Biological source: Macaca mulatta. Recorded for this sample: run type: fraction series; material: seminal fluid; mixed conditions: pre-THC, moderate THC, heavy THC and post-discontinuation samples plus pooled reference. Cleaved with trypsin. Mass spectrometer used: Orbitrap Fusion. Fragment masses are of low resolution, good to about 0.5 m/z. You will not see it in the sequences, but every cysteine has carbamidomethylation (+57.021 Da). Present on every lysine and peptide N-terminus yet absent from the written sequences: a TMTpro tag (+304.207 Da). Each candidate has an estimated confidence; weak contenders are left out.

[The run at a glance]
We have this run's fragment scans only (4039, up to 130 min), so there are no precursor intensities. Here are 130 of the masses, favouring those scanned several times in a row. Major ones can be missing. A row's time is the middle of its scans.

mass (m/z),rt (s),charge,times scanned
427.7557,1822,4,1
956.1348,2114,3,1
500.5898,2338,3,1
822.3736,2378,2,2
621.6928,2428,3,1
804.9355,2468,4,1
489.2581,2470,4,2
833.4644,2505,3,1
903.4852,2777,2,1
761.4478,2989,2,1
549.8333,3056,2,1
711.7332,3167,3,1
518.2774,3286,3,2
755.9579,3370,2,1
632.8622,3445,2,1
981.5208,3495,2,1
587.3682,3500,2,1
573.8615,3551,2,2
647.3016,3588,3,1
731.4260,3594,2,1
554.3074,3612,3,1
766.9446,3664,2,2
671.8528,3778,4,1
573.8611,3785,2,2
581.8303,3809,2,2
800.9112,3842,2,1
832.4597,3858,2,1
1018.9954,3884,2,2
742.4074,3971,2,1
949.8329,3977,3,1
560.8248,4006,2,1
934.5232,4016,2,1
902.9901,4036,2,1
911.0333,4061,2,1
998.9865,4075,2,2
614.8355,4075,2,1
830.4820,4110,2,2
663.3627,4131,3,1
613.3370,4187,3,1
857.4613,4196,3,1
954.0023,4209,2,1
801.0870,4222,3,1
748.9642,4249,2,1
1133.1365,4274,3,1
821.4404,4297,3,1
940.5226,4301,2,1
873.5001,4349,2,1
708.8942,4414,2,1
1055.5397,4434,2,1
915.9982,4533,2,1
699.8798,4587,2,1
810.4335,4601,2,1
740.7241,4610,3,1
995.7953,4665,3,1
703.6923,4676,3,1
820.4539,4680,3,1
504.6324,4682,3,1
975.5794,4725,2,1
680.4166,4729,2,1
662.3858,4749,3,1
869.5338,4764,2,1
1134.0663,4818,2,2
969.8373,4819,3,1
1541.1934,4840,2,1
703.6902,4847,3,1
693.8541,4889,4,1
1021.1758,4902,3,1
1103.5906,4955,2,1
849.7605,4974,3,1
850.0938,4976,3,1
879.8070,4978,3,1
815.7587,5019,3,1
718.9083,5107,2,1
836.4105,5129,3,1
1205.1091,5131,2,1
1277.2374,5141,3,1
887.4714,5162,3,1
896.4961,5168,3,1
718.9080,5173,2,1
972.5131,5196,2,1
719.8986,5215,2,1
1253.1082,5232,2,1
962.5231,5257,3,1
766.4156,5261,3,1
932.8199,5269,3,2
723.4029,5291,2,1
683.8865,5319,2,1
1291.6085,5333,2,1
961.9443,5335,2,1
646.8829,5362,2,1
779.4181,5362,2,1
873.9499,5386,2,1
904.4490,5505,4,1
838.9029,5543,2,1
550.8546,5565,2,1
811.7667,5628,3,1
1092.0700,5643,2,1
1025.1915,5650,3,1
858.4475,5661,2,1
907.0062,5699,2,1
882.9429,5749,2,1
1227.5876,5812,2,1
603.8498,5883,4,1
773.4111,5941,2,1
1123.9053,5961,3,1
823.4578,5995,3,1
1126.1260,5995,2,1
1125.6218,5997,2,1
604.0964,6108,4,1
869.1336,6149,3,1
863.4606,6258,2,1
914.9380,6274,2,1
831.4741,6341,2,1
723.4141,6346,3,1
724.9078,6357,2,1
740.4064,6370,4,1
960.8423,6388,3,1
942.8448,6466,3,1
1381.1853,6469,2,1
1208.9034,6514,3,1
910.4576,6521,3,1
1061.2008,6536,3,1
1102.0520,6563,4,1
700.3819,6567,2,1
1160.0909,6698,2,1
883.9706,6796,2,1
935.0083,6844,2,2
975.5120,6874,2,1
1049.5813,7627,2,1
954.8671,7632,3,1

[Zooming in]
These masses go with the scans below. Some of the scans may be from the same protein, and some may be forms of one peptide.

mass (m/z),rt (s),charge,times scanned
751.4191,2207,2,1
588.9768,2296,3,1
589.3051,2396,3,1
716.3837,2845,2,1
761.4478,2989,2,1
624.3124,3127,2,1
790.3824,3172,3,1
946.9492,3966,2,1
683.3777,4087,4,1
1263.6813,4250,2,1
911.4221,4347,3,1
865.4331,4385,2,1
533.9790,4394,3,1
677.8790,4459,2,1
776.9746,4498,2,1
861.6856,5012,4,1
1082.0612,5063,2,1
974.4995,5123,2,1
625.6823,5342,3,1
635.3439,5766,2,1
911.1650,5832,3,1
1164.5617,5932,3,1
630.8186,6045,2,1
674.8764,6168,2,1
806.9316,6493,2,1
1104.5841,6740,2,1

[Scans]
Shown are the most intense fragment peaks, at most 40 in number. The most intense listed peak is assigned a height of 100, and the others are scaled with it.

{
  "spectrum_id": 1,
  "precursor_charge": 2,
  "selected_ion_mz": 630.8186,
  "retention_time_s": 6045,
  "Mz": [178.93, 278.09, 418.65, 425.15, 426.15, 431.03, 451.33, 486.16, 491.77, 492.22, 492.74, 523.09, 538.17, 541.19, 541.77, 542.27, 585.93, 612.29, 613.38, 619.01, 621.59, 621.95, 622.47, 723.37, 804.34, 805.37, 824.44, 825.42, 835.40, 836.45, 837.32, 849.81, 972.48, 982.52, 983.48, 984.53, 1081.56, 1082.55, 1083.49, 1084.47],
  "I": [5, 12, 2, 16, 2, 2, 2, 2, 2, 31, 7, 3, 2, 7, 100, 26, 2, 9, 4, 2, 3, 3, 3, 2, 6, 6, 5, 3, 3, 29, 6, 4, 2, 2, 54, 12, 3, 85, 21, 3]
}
Peak assignments:
1082.55  b7
983.48  b6
836.45  b5
1083.49  b7 iso1
425.15  y3
984.53  b6 iso1
278.09  y2
178.93  y1
621.95  parent-H2O(2+)
538.17  y4
723.37  b4
426.15  y3 iso1
Peptide matches:
- TAMDIFVC, 98%

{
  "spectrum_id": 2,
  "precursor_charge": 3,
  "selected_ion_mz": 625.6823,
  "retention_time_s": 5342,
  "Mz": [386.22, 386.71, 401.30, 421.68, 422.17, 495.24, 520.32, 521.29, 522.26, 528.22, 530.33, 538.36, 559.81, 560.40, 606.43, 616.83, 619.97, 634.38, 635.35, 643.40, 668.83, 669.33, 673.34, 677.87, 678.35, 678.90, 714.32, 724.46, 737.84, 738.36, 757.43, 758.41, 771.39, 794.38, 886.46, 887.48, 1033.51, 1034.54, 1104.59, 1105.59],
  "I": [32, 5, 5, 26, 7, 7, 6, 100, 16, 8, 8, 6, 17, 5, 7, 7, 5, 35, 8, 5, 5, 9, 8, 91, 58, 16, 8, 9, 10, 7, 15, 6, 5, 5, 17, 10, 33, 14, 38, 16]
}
Peak assignments:
521.29  b2
677.87  y11(2+)
1104.59  y9
634.38  b3
1033.51  y8
386.22  b4(2+)
421.68  b5(2+)
559.81  b7(2+)
886.46  y7
1105.59  y9 iso1
522.26  b2 iso1
757.43  y6
1034.54  y8 iso1
737.84  b10(2+)
887.48  y7 iso1
530.33  y4
673.34  b9(2+)
635.35  b3 iso1
606.43  a3
495.24  b6(2+)
616.83  b8(2+)
758.41  y6 iso1
794.38  b11(2+)
643.40  y5
401.30  y3
668.83  y11-H2O(2+)
771.39  b4
Peptide matches:
- TDLHAFENLEIIR, 99%

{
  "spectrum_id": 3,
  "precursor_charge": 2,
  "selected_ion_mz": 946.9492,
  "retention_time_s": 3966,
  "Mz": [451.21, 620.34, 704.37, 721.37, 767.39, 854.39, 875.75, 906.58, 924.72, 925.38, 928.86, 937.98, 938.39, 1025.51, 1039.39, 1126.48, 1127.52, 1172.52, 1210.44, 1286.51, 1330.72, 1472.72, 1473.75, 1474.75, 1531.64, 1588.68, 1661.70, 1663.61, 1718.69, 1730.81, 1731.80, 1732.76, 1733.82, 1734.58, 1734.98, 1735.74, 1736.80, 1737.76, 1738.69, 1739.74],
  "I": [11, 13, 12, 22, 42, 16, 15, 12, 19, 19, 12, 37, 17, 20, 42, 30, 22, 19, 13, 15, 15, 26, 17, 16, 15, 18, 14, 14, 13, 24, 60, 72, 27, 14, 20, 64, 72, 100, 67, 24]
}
Peak assignments:
767.39  b6
1039.39  y13
937.98  parent-H2O(2+)
1126.48  y14
1127.52  y14 iso1
721.37  y9
1025.51  b10
925.38  y11
1172.52  b11
854.39  b7
1286.51  b13
1531.64  y19
1330.72  y16
1661.70  b18
620.34  b5
1718.69  b19
704.37  y9-NH3
Peptide matches:
- GGGSGFSGGGFGGGGFGGGR, 99%

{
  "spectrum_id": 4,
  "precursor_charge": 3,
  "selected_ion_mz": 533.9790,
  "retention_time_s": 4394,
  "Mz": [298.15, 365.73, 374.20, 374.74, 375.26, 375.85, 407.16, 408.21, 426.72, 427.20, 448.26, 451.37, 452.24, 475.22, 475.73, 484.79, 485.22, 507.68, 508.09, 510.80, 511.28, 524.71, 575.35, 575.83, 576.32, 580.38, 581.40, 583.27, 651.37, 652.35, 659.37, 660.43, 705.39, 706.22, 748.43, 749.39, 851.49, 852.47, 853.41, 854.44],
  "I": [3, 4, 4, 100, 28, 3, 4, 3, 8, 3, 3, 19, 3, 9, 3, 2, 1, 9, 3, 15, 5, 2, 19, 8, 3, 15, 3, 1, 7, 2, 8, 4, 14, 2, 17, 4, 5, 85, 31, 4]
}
Peak assignments:
374.74  y4(2+)
852.47  b5
853.41  b5 iso1
451.37  y1
575.35  b8(2+)
748.43  y4
580.38  y2
510.80  b7(2+)
705.39  b4
426.72  b5(2+)
651.37  y3
749.39  y4 iso1
365.73  y4-H2O(2+)
448.26  y5(2+)
452.24  y1 iso1
581.40  y2 iso1
706.22  b4 iso1
652.35  y3 iso1
Peptide matches:
- TLDAFPAEK, 95%

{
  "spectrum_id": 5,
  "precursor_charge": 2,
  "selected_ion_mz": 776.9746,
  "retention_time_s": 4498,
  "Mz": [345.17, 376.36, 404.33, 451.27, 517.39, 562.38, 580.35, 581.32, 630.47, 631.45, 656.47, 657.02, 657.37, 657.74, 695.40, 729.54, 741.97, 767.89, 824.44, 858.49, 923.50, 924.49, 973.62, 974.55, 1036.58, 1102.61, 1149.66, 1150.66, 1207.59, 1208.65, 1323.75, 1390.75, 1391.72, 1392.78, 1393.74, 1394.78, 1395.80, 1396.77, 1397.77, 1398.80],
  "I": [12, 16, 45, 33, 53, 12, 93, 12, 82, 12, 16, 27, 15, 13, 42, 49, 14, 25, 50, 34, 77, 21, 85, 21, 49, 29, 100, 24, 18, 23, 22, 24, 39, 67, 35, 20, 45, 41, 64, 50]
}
Peak assignments:
1149.66  y7
580.35  y2
973.62  b6
630.47  b3
923.50  y5
517.39  b2
824.44  y4
729.54  b4
1036.58  y6
404.33  b1
695.40  y3
858.49  b5
451.27  y1
1102.61  b7
767.89  parent-H2O(2+)
1150.66  y7 iso1
974.55  b6 iso1
924.49  y5 iso1
376.36  a1
631.45  b3 iso1
581.32  y2 iso1
562.38  y2-H2O
Peptide matches:
- VLIVEDEK, 99%

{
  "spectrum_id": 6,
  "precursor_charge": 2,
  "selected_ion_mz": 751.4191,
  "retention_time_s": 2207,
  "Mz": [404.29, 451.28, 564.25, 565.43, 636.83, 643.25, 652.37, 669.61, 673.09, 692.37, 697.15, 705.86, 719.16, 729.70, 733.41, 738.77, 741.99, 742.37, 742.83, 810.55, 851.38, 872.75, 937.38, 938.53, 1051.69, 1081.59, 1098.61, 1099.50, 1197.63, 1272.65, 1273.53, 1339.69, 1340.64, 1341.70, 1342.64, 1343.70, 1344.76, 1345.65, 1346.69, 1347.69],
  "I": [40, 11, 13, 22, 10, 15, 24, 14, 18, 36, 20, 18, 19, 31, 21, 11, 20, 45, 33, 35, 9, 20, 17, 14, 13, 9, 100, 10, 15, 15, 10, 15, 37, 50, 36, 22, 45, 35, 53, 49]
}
Peak assignments:
1098.61  y7
742.37  parent-H2O(2+)
404.29  b1
692.37  b3
810.55  y5
652.37  y3
565.43  y2
937.38  b6
564.25  b2
1051.69  b7
451.28  y1
1099.50  y7 iso1
1081.59  y7-NH3
Peptide matches:
- VCQGTSNK, 99%

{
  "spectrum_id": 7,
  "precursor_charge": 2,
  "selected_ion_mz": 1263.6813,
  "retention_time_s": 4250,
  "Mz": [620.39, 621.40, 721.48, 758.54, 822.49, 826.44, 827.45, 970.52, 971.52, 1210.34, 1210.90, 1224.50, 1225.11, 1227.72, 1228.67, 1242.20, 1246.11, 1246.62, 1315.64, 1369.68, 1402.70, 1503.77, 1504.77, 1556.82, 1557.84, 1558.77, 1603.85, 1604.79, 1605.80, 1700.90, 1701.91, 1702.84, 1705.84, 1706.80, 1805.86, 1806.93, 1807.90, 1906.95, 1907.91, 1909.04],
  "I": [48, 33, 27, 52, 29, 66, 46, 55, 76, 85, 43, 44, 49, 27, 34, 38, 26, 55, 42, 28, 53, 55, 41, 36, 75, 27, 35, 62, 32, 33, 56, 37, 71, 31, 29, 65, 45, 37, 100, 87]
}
Peak assignments:
826.44  y8
970.52  y10
620.39  b3
1906.95  y20
1556.82  b13
1603.85  y17
1700.90  b15
1805.86  y19
822.49  b5
1369.68  b11-NH3
721.48  b4
1227.72  y13
Peptide matches:
- TTITTTTTSSSGLGSPTIVGSPR, 90%

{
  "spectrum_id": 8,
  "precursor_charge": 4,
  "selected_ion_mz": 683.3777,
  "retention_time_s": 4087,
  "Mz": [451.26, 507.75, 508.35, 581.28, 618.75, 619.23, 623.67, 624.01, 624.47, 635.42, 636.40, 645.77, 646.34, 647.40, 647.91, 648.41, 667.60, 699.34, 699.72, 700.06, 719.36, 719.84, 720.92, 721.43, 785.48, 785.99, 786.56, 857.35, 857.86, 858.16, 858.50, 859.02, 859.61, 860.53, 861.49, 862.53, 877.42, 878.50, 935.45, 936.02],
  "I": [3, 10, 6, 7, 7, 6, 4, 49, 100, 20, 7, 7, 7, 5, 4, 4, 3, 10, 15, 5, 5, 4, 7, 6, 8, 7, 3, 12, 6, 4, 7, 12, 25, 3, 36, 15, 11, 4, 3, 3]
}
Peak assignments:
624.47  b11(3+)
861.49  y5
635.42  y3
699.72  b13(3+)
862.53  y5 iso1
859.02  y9(2+)
877.42  b6
507.75  b7(2+)
785.48  y8(2+)
581.28  b8(2+)
636.40  y3 iso1
645.77  b9(2+)
719.36  b10(2+)
878.50  b6 iso1
451.26  y1
935.45  b11(2+)
Peptide matches:
- EAGSVEHFEFKPEPSK, 99%

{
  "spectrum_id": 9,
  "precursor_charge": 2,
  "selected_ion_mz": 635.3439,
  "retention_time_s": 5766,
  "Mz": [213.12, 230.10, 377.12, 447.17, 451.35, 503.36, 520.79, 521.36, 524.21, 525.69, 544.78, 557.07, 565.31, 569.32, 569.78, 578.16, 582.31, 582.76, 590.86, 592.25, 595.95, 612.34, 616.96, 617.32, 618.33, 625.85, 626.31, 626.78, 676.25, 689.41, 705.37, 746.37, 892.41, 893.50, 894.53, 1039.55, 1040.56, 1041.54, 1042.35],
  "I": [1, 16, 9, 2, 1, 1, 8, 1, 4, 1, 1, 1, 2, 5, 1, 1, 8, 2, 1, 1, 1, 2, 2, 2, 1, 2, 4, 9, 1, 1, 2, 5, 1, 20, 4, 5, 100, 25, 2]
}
Peak assignments:
1040.56  b7
1041.54  b7 iso1
893.50  b6
230.10  y2
377.12  y3
746.37  b5
894.53  b6 iso1
524.21  y4
626.31  parent-H2O(2+)
Peptide matches:
- VVDGAFFPN, 99%

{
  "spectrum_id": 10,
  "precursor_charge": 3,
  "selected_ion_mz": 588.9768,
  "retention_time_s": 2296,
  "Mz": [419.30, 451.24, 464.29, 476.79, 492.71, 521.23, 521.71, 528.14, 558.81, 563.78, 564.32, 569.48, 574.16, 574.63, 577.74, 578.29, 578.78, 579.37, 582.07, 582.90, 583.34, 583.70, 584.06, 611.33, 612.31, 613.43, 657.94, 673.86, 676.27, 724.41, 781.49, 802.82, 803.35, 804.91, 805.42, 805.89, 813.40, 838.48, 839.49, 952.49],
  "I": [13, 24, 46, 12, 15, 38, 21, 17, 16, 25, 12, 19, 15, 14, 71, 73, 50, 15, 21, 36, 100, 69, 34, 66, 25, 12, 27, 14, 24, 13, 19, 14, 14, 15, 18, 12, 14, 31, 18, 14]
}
Peak assignments:
583.34  parent-H2O(3+)
577.74  b8(2+)
611.33  y2
464.29  b5(2+)
521.23  b7(2+)
838.48  y5
657.94  b9(2+)
612.31  y2 iso1
451.24  y1
676.27  b3
781.49  y4
839.49  y5 iso1
492.71  b6(2+)
813.40  b4
952.49  y6
673.86  y9(2+)
419.30  b1
724.41  y3
476.79  y6(2+)
Peptide matches:
- NPCHNGGLCK, 99%

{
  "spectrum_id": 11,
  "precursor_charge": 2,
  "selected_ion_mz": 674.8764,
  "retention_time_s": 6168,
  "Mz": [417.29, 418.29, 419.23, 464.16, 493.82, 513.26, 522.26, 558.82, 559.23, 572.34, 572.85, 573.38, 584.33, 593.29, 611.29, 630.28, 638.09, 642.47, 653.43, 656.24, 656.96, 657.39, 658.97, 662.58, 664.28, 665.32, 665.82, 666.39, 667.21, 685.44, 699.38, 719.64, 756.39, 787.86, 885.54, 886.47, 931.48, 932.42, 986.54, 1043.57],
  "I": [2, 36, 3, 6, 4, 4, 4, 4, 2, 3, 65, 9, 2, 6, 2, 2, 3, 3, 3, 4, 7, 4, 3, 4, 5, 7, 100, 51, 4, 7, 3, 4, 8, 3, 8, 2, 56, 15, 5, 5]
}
Peak assignments:
665.82  parent-H2O(2+)
931.48  y9
418.29  b1
932.42  y9 iso1
885.54  b6
756.39  b5
685.44  b4
464.16  y4
593.29  y5
986.54  b7
1043.57  b8
664.28  y6
657.39  a4
419.23  b1 iso1
572.34  b3
886.47  b6 iso1
Peptide matches:
- IPGIAETGTW, 99%

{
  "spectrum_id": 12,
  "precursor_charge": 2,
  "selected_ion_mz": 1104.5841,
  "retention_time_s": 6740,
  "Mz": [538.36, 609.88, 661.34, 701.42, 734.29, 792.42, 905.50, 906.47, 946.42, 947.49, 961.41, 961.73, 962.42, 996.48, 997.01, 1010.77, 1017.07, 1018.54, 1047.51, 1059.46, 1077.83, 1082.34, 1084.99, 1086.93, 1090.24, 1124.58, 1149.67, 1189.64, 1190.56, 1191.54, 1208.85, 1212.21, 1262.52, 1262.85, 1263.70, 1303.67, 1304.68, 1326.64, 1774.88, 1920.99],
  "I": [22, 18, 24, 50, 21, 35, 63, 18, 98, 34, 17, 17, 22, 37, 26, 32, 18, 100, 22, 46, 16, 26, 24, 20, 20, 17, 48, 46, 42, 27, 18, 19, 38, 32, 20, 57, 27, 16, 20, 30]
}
Peak assignments:
1018.54  b6
946.42  y8
905.50  b5
1303.67  y11
1149.67  b7
1059.46  y9
1190.56  y10
792.42  b4
947.49  y8 iso1
1262.85  b8
1920.99  b14
1304.68  y11 iso1
1191.54  y10 iso1
661.34  b3
734.29  y6
1263.70  b8 iso1
1774.88  y15
906.47  b5 iso1
Peptide matches:
- ELNMIIMLPDETTDLR, 99%

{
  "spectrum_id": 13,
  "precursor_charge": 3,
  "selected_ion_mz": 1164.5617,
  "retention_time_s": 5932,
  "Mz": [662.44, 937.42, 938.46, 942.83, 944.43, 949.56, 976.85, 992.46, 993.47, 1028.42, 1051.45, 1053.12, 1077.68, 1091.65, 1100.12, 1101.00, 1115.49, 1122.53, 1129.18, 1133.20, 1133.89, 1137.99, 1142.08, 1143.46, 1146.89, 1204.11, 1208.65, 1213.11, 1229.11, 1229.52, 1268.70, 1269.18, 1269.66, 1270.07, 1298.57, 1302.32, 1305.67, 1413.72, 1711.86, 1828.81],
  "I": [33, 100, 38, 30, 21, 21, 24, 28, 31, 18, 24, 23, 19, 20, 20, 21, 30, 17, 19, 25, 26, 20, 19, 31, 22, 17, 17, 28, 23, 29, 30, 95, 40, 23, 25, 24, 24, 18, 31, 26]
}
Peak assignments:
937.42  y5
1269.18  b21-H2O(2+)
938.46  y5 iso1
662.44  y3
1133.89  y18(2+) or b18-H2O(2+)
1828.81  b13
1028.42  b16(2+)
1208.65  y8
Peptide matches:
- QN[Deamidated]FCGQEGLCDTLGVADIGTICDPNK, 20%
- QNFCGQEGLCDTLGVADIGTICDPN[Deamidated]K, 15%
- QNFCGQEGLCDTLGVADIGTICDPNK via the M+1 peak, 15%
A deamidated peptide is hard to tell from a heavier isotope of the unmodified one.

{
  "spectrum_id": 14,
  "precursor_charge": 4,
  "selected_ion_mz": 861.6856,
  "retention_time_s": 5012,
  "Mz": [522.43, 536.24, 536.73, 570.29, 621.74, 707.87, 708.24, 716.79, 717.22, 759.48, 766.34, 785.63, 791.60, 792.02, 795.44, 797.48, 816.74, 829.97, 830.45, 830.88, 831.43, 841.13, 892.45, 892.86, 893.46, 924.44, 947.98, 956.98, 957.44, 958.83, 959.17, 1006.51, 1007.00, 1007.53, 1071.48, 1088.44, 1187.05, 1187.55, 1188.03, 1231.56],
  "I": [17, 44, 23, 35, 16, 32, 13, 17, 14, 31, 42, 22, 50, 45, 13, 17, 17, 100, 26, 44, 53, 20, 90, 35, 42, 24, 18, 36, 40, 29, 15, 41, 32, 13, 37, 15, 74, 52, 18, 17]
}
Peak assignments:
892.45  y12(2+)
1187.05  y17(2+)
792.02  y17(3+)
536.24  b6(2+)
766.34  b10(2+)
1006.51  y14(2+)
957.44  y13(2+)
1071.48  b6
570.29  b2
759.48  y16(3+)
958.83  y21(3+)
924.44  b5
947.98  y13-H2O(2+)
716.79  b9(2+)
1088.44  y15(2+)
795.44  b4
Peptide matches:
- HQPQEFPTYVEPTNDEICEAFRK, 90%

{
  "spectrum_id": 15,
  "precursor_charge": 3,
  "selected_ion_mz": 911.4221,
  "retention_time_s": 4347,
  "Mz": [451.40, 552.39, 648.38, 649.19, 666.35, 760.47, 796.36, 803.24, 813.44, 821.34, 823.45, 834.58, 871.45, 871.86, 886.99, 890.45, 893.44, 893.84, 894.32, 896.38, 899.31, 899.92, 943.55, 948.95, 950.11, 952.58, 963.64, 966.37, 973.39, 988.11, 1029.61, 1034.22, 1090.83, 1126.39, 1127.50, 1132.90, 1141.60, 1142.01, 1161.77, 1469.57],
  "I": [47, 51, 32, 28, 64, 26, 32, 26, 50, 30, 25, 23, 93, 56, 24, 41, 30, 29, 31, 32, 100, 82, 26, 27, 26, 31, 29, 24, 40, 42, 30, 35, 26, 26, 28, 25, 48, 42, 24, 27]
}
Peak assignments:
666.35  y3
552.39  y2
813.44  y4
451.40  y1
973.39  y5
1469.57  b10
1090.83  b16(2+)
803.24  y11(2+)
1126.39  b7
823.45  a5
1161.77  y17-H2O(2+) or y17-NH3(2+)
Peptide matches:
- SLGECCDVEDSTTCFNTK via the M+1 peak, 90%

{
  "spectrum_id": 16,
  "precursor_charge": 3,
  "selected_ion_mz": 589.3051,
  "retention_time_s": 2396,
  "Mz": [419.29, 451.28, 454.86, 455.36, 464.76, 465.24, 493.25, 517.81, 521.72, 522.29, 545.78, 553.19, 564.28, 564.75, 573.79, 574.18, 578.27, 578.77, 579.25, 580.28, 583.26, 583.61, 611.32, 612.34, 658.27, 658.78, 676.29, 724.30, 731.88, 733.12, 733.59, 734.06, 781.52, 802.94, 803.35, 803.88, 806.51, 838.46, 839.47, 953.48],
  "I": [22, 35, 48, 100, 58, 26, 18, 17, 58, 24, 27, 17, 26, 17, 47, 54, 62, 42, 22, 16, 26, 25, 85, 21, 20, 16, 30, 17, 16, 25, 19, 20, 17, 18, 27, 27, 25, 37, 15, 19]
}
Compared with scan 10, the neutral mass is about 0.98 Da heavier. The peaks in common include that scan's b3, b5(2+), b7(2+), y1, y2, y3, y4 and y5.
Peak assignments:
611.32  y2
578.27  b8(2+)
464.76  b5(2+)
521.72  b7(2+)
838.46  y5
451.28  y1
676.29  b3
545.78  y7(2+)
583.26  parent-H2O(3+)
419.29  b1
612.34  y2 iso1
953.48  y6
493.25  b6(2+)
781.52  y4
724.30  y3
658.78  b9(2+)
839.47  y5 iso1
Peptide matches:
- NPCHN[Deamidated]GGLCK, 98%

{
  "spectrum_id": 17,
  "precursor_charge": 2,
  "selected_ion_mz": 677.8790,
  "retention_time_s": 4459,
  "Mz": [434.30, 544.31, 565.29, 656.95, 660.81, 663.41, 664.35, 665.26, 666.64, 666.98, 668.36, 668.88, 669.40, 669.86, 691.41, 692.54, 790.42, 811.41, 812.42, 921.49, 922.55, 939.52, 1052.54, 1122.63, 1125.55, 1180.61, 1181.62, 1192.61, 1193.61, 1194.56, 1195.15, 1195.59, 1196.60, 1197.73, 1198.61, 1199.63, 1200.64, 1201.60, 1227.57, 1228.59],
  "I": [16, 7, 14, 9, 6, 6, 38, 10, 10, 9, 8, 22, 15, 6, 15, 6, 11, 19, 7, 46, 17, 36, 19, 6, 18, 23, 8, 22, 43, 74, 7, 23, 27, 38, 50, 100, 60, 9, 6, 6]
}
Peak assignments:
921.49  y7
664.35  b3
939.52  b5
1180.61  b7
668.88  parent-H2O(2+)
811.41  b4
1052.54  b6
922.55  y7 iso1
434.30  b1
691.41  y5
565.29  b2
790.42  y6
665.26  b3 iso1
1181.62  b7 iso1
812.42  b4 iso1
544.31  y4
692.54  y5 iso1
Peptide matches:
- EMVFQLQR, 99%

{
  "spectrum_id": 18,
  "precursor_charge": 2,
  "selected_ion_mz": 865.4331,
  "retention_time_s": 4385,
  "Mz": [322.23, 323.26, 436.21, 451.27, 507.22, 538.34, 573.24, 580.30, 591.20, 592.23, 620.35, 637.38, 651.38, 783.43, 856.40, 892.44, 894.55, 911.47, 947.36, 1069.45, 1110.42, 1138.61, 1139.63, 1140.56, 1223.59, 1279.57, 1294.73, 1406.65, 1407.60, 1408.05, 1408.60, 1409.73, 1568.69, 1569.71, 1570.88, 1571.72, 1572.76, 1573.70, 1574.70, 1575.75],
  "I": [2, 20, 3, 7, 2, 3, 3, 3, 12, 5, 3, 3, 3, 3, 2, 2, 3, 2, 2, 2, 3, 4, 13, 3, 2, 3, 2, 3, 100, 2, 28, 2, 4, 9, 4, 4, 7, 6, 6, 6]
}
Peak assignments:
1139.63  b7
591.20  y4
592.23  y4 iso1
620.35  b3
436.21  b1
783.43  b4
1140.56  b7 iso1
894.55  b5-NH3
573.24  y4-H2O
1110.42  y8
1294.73  y10
507.22  b2
1223.59  y9
911.47  b5
856.40  parent-H2O(2+)
947.36  y7
Peptide matches:
- MALYQLDQQCR, 90%

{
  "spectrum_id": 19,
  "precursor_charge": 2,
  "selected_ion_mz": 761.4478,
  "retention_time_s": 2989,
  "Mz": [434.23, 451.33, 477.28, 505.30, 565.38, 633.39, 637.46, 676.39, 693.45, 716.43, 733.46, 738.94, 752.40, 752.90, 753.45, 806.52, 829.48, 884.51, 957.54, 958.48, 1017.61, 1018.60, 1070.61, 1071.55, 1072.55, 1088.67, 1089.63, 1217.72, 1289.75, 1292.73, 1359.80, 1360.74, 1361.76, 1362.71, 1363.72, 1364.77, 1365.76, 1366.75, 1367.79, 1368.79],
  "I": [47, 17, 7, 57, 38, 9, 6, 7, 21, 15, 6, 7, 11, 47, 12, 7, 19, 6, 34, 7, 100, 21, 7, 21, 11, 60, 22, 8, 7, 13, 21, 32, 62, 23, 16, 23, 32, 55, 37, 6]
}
Peak assignments:
1017.61  y6
1088.67  y7
505.30  b2
434.23  b1
565.38  y2
957.54  b6
1089.63  y7 iso1
1071.55  b7
1018.60  y6 iso1
693.45  y3
829.48  b5
451.33  y1
716.43  b4
1072.55  b7 iso1
752.40  parent-H2O(2+)
806.52  y4
1070.61  y7-H2O
477.28  a2
958.48  b6 iso1
676.39  y3-NH3
Peptide matches:
- EAPNLQNK, 99%

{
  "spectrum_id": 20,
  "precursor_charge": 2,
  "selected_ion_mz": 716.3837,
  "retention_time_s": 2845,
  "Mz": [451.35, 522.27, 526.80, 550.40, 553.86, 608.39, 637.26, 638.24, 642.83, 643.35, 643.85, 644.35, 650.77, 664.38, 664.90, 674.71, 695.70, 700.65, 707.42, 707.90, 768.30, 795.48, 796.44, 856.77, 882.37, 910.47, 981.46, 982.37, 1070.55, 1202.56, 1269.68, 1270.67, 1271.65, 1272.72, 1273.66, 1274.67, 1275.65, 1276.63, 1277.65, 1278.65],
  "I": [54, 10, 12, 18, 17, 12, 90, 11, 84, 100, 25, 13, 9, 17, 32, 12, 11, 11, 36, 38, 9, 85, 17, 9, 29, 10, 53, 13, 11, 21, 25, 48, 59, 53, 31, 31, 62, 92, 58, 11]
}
Peak assignments:
637.26  b3
795.48  y4
451.35  y1
981.46  b6
707.42  parent-H2O(2+)
882.37  b5
550.40  y2
664.38  y3
796.44  y4 iso1
982.37  b6 iso1
526.80  y6-H2O(2+)
638.24  b3 iso1
1070.55  y6
522.27  b2
910.47  y5
768.30  b4
Peptide matches:
- GCDMNVK, 99%

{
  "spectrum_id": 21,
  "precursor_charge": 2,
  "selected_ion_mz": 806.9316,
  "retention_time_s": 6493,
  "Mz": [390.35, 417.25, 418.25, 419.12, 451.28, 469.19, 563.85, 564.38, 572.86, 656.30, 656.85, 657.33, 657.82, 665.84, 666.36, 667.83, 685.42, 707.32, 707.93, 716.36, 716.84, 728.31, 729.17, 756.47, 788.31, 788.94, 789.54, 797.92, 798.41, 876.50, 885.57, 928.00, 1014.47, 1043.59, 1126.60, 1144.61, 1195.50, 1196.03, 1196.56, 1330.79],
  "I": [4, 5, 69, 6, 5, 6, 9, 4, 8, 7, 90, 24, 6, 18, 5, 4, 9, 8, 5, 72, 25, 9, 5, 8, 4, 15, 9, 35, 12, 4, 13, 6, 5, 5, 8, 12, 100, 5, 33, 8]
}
Relative to scan 11, the neutral mass is about 264.11 Da heavier. Recurring here: that scan's b1, b4, b5, b6 and b8. Moved by the same mass: that scan's y4 to 728.31 (y6 here), y9 to 1195.50 (y11 here).
Peak assignments:
1195.50  y11
418.25  b1
797.92  parent-H2O(2+)
657.33  a4
885.57  b6
1144.61  b9
685.42  b4
728.31  y6
756.47  b5
1126.60  b9-H2O
1330.79  b10
419.12  b1 iso1
469.19  y3
729.17  y6 iso1
1043.59  b8
451.28  y3-H2O
390.35  a1
Peptide matches:
- IPGIAETGTWTY, 99%

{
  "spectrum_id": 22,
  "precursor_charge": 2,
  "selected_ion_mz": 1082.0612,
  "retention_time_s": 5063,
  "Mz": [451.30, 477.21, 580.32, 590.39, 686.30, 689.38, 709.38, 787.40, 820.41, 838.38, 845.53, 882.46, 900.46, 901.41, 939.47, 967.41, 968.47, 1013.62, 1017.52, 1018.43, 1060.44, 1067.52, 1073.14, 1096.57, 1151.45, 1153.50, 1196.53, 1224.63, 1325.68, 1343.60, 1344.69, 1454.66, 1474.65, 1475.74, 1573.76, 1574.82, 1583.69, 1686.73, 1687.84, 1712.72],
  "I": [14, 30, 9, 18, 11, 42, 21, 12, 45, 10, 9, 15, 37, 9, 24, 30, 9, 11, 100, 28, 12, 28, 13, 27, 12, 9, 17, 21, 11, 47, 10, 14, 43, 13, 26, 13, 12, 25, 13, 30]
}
Peak assignments:
1343.60  y9
820.41  b5
1474.65  y10
689.38  b4
967.41  b6
1712.72  b13
477.21  b2
1067.52  y7
1096.57  b7
1573.76  y11
1686.73  y12
939.47  y5
1224.63  b9
709.38  y3
590.39  b3
1196.53  y8
451.30  y1
1454.66  b11
1574.82  y11 iso1
1073.14  parent-H2O(2+)
1687.84  y12 iso1
1475.74  y10 iso1
1583.69  b12
787.40  y11(2+)
1325.68  b10
838.38  y4
1344.69  y9 iso1
580.32  y2
968.47  b6 iso1
1153.50  b8
Peptide matches:
- GDIVMFEGATEEEK, 99%

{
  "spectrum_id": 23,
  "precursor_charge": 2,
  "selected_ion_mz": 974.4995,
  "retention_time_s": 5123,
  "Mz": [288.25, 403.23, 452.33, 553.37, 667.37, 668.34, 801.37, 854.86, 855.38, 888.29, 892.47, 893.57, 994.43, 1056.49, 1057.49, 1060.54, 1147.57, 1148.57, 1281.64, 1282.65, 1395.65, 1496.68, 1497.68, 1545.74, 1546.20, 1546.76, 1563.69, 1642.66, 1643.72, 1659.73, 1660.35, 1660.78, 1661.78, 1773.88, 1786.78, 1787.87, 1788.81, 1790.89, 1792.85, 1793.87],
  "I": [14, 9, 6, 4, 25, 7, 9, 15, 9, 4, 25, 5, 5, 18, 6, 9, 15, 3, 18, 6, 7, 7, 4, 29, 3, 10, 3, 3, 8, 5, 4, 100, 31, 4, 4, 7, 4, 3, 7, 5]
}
Peak assignments:
1660.78  b12
1661.78  b12 iso1
1545.74  b11
667.37  b3
892.47  b5
1281.64  y11
1056.49  y9
1147.57  b8
288.25  y2
403.23  y3
801.37  y6
1060.54  b7
1643.72  b12-NH3
1395.65  y12
1496.68  y13
668.34  b3 iso1
1282.65  y11 iso1
452.33  b1
1057.49  y9 iso1
893.57  b5 iso1
1497.68  y13 iso1
553.37  b2
1773.88  b13
888.29  y7
1642.66  b12-H2O
1148.57  b8 iso1
Peptide matches:
- FTNPQPASPWDN[Deamidated]LR, 99%

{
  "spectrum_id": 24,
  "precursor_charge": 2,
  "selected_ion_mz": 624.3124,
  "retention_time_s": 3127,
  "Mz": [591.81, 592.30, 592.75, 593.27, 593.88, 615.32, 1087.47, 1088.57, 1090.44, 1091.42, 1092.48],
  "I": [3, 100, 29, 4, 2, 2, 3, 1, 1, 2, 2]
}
Peak assignments:
615.32  parent-H2O(2+)
Peptide matches:
- SCLM[Oxidation]GFGR, 60%

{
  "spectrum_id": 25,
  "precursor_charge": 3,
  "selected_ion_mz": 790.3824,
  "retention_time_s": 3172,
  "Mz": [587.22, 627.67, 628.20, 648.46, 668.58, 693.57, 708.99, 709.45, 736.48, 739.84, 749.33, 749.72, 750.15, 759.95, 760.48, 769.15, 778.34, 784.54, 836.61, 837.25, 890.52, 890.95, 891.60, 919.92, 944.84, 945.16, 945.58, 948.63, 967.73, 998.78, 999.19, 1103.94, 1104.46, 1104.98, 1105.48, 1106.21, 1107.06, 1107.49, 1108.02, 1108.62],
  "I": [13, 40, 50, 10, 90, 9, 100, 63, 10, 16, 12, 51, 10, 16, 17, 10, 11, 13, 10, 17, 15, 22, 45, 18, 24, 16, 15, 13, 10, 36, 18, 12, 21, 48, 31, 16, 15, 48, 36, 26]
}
Peak assignments:
891.60  b13(2+) or b5
739.84  y12(2+)
784.54  parent-H2O(3+)
967.73  y16(2+)
648.46  b3
Peptide matches:
- MVLNECQGGSCIQRPCR, 50%

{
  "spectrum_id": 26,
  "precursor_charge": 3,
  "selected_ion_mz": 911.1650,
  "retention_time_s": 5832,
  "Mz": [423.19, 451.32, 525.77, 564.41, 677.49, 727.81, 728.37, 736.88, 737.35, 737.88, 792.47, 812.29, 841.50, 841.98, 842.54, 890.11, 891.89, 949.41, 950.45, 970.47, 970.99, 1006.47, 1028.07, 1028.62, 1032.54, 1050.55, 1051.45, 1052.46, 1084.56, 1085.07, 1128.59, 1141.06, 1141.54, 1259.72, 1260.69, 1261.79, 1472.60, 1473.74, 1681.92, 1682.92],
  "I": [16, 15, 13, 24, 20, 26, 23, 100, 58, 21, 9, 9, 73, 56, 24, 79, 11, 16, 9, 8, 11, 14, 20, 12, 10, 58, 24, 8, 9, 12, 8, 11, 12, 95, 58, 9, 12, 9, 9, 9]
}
Peak assignments:
736.88  b11(2+)
1259.72  y8
841.50  y12(2+)
1260.69  y8 iso1
1050.55  b7
727.81  b11-H2O(2+)
1051.45  b7 iso1
564.41  y2
677.49  y3
1028.07  b16(2+)
949.41  b6
451.32  y1
525.77  b7(2+)
1141.54  b18(2+)
1472.60  b11
891.89  y13(2+)
1032.54  b7-H2O
950.45  b6 iso1
792.47  y4
812.29  b5
1084.56  b17(2+) or y16(2+)
1473.74  b11 iso1
1682.92  y12 iso1
1681.92  y12
1128.59  y17(2+)
970.47  b15(2+)
Peptide matches:
- GDSFTHTPPLDPQELDILK, 99%

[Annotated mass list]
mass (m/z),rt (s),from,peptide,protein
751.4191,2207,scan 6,VCQGTSNK,EGFR
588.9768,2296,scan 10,NPCHNGGLCK,MFGE8
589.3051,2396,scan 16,NPCHN[Deamidated]GGLCK,MFGE8
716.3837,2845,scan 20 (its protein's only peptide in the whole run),GCDMNVK,SPACA5 (rests on one peptide)
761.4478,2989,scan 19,EAPNLQNK,VWFA domain-containing protein (F6Q2F7)
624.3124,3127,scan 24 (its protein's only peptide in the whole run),SCLM[Oxidation]GFGR (uncertain),"DEFB129, if the peptide is right (rests on one peptide)"
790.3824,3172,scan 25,MVLNECQGGSCIQRPCR (only a guess),"VWFA domain-containing protein (F6Q2F7), if the peptide is right"
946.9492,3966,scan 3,GGGSGFSGGGFGGGGFGGGR,"KRT2 of Homo sapiens (or a close relative), a contaminant"
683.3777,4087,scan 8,EAGSVEHFEFKPEPSK,VWFA domain-containing protein (F6Q2F7)
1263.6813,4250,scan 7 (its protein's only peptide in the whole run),TTITTTTTSSSGLGSPTIVGSPR,MYADM (rests on one peptide)
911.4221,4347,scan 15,SLGECCDVEDSTTCFNTK via the M+1 peak,Vitamin D-binding protein (F6WR51)
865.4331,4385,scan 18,MALYQLDQQCR,ADAMTS8
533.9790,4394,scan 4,TLDAFPAEK,CPPED1
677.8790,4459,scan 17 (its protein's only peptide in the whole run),EMVFQLQR,STC2 (rests on one peptide)
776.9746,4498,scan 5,VLIVEDEK,ADAMTS8
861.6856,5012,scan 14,HQPQEFPTYVEPTNDEICEAFRK,Vitamin D-binding protein (F6WR51)
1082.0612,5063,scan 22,GDIVMFEGATEEEK,CES5A
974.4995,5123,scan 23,FTNPQPASPWDN[Deamidated]LR,CES5A
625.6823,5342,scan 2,TDLHAFENLEIIR,EGFR
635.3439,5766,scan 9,VVDGAFFPN,CES5A
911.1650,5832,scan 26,GDSFTHTPPLDPQELDILK,EGFR
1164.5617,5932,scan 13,QN[Deamidated]FCGQEGLCDTLGVADIGTICDPNK (only a guess),"ADAMTS8, if the peptide is right"
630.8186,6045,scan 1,TAMDIFVC,Vitamin D-binding protein (F6WR51)
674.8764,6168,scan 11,IPGIAETGTW,VWFA domain-containing protein (F6Q2F7)
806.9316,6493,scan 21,IPGIAETGTWTY,VWFA domain-containing protein (F6Q2F7)
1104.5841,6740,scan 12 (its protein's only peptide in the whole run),ELNMIIMLPDETTDLR,SERPINB6 (rests on one peptide)

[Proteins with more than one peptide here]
- Scans 1, 14 and 15: 3 peptides of Vitamin D-binding protein (GC, F6WR51). These scans cover residues 144-166, 320-327 and 387-404 of its 509 residues.
- Scans 2, 6 and 26: 3 peptides of Epidermal growth factor receptor (EGFR, P55245). These scans cover residues 30-37, 378-396 and 415-427 of its 1210 residues.
- Scans 5 and 18: 2 peptides of ADAM metallopeptidase with thrombospondin type 1 motif 8 (ADAMTS8, F7FFM2). These scans cover residues 269-276 and 442-452 of its 888 residues. Scan 13 may belong here too.
- Scans 8, 11, 19 and 21: 4 peptides of VWFA domain-containing protein (LOC715292, F6Q2F7). These scans cover residues 300-307, 601-612 and 865-880 of its 944 residues. Scan 25 may belong here too.
- Scans 9, 22 and 23: 3 peptides of Carboxylic ester hydrolase (CES5A, F7AIM4). These scans cover residues 101-114, 341-349 and 497-510 of its 604 residues.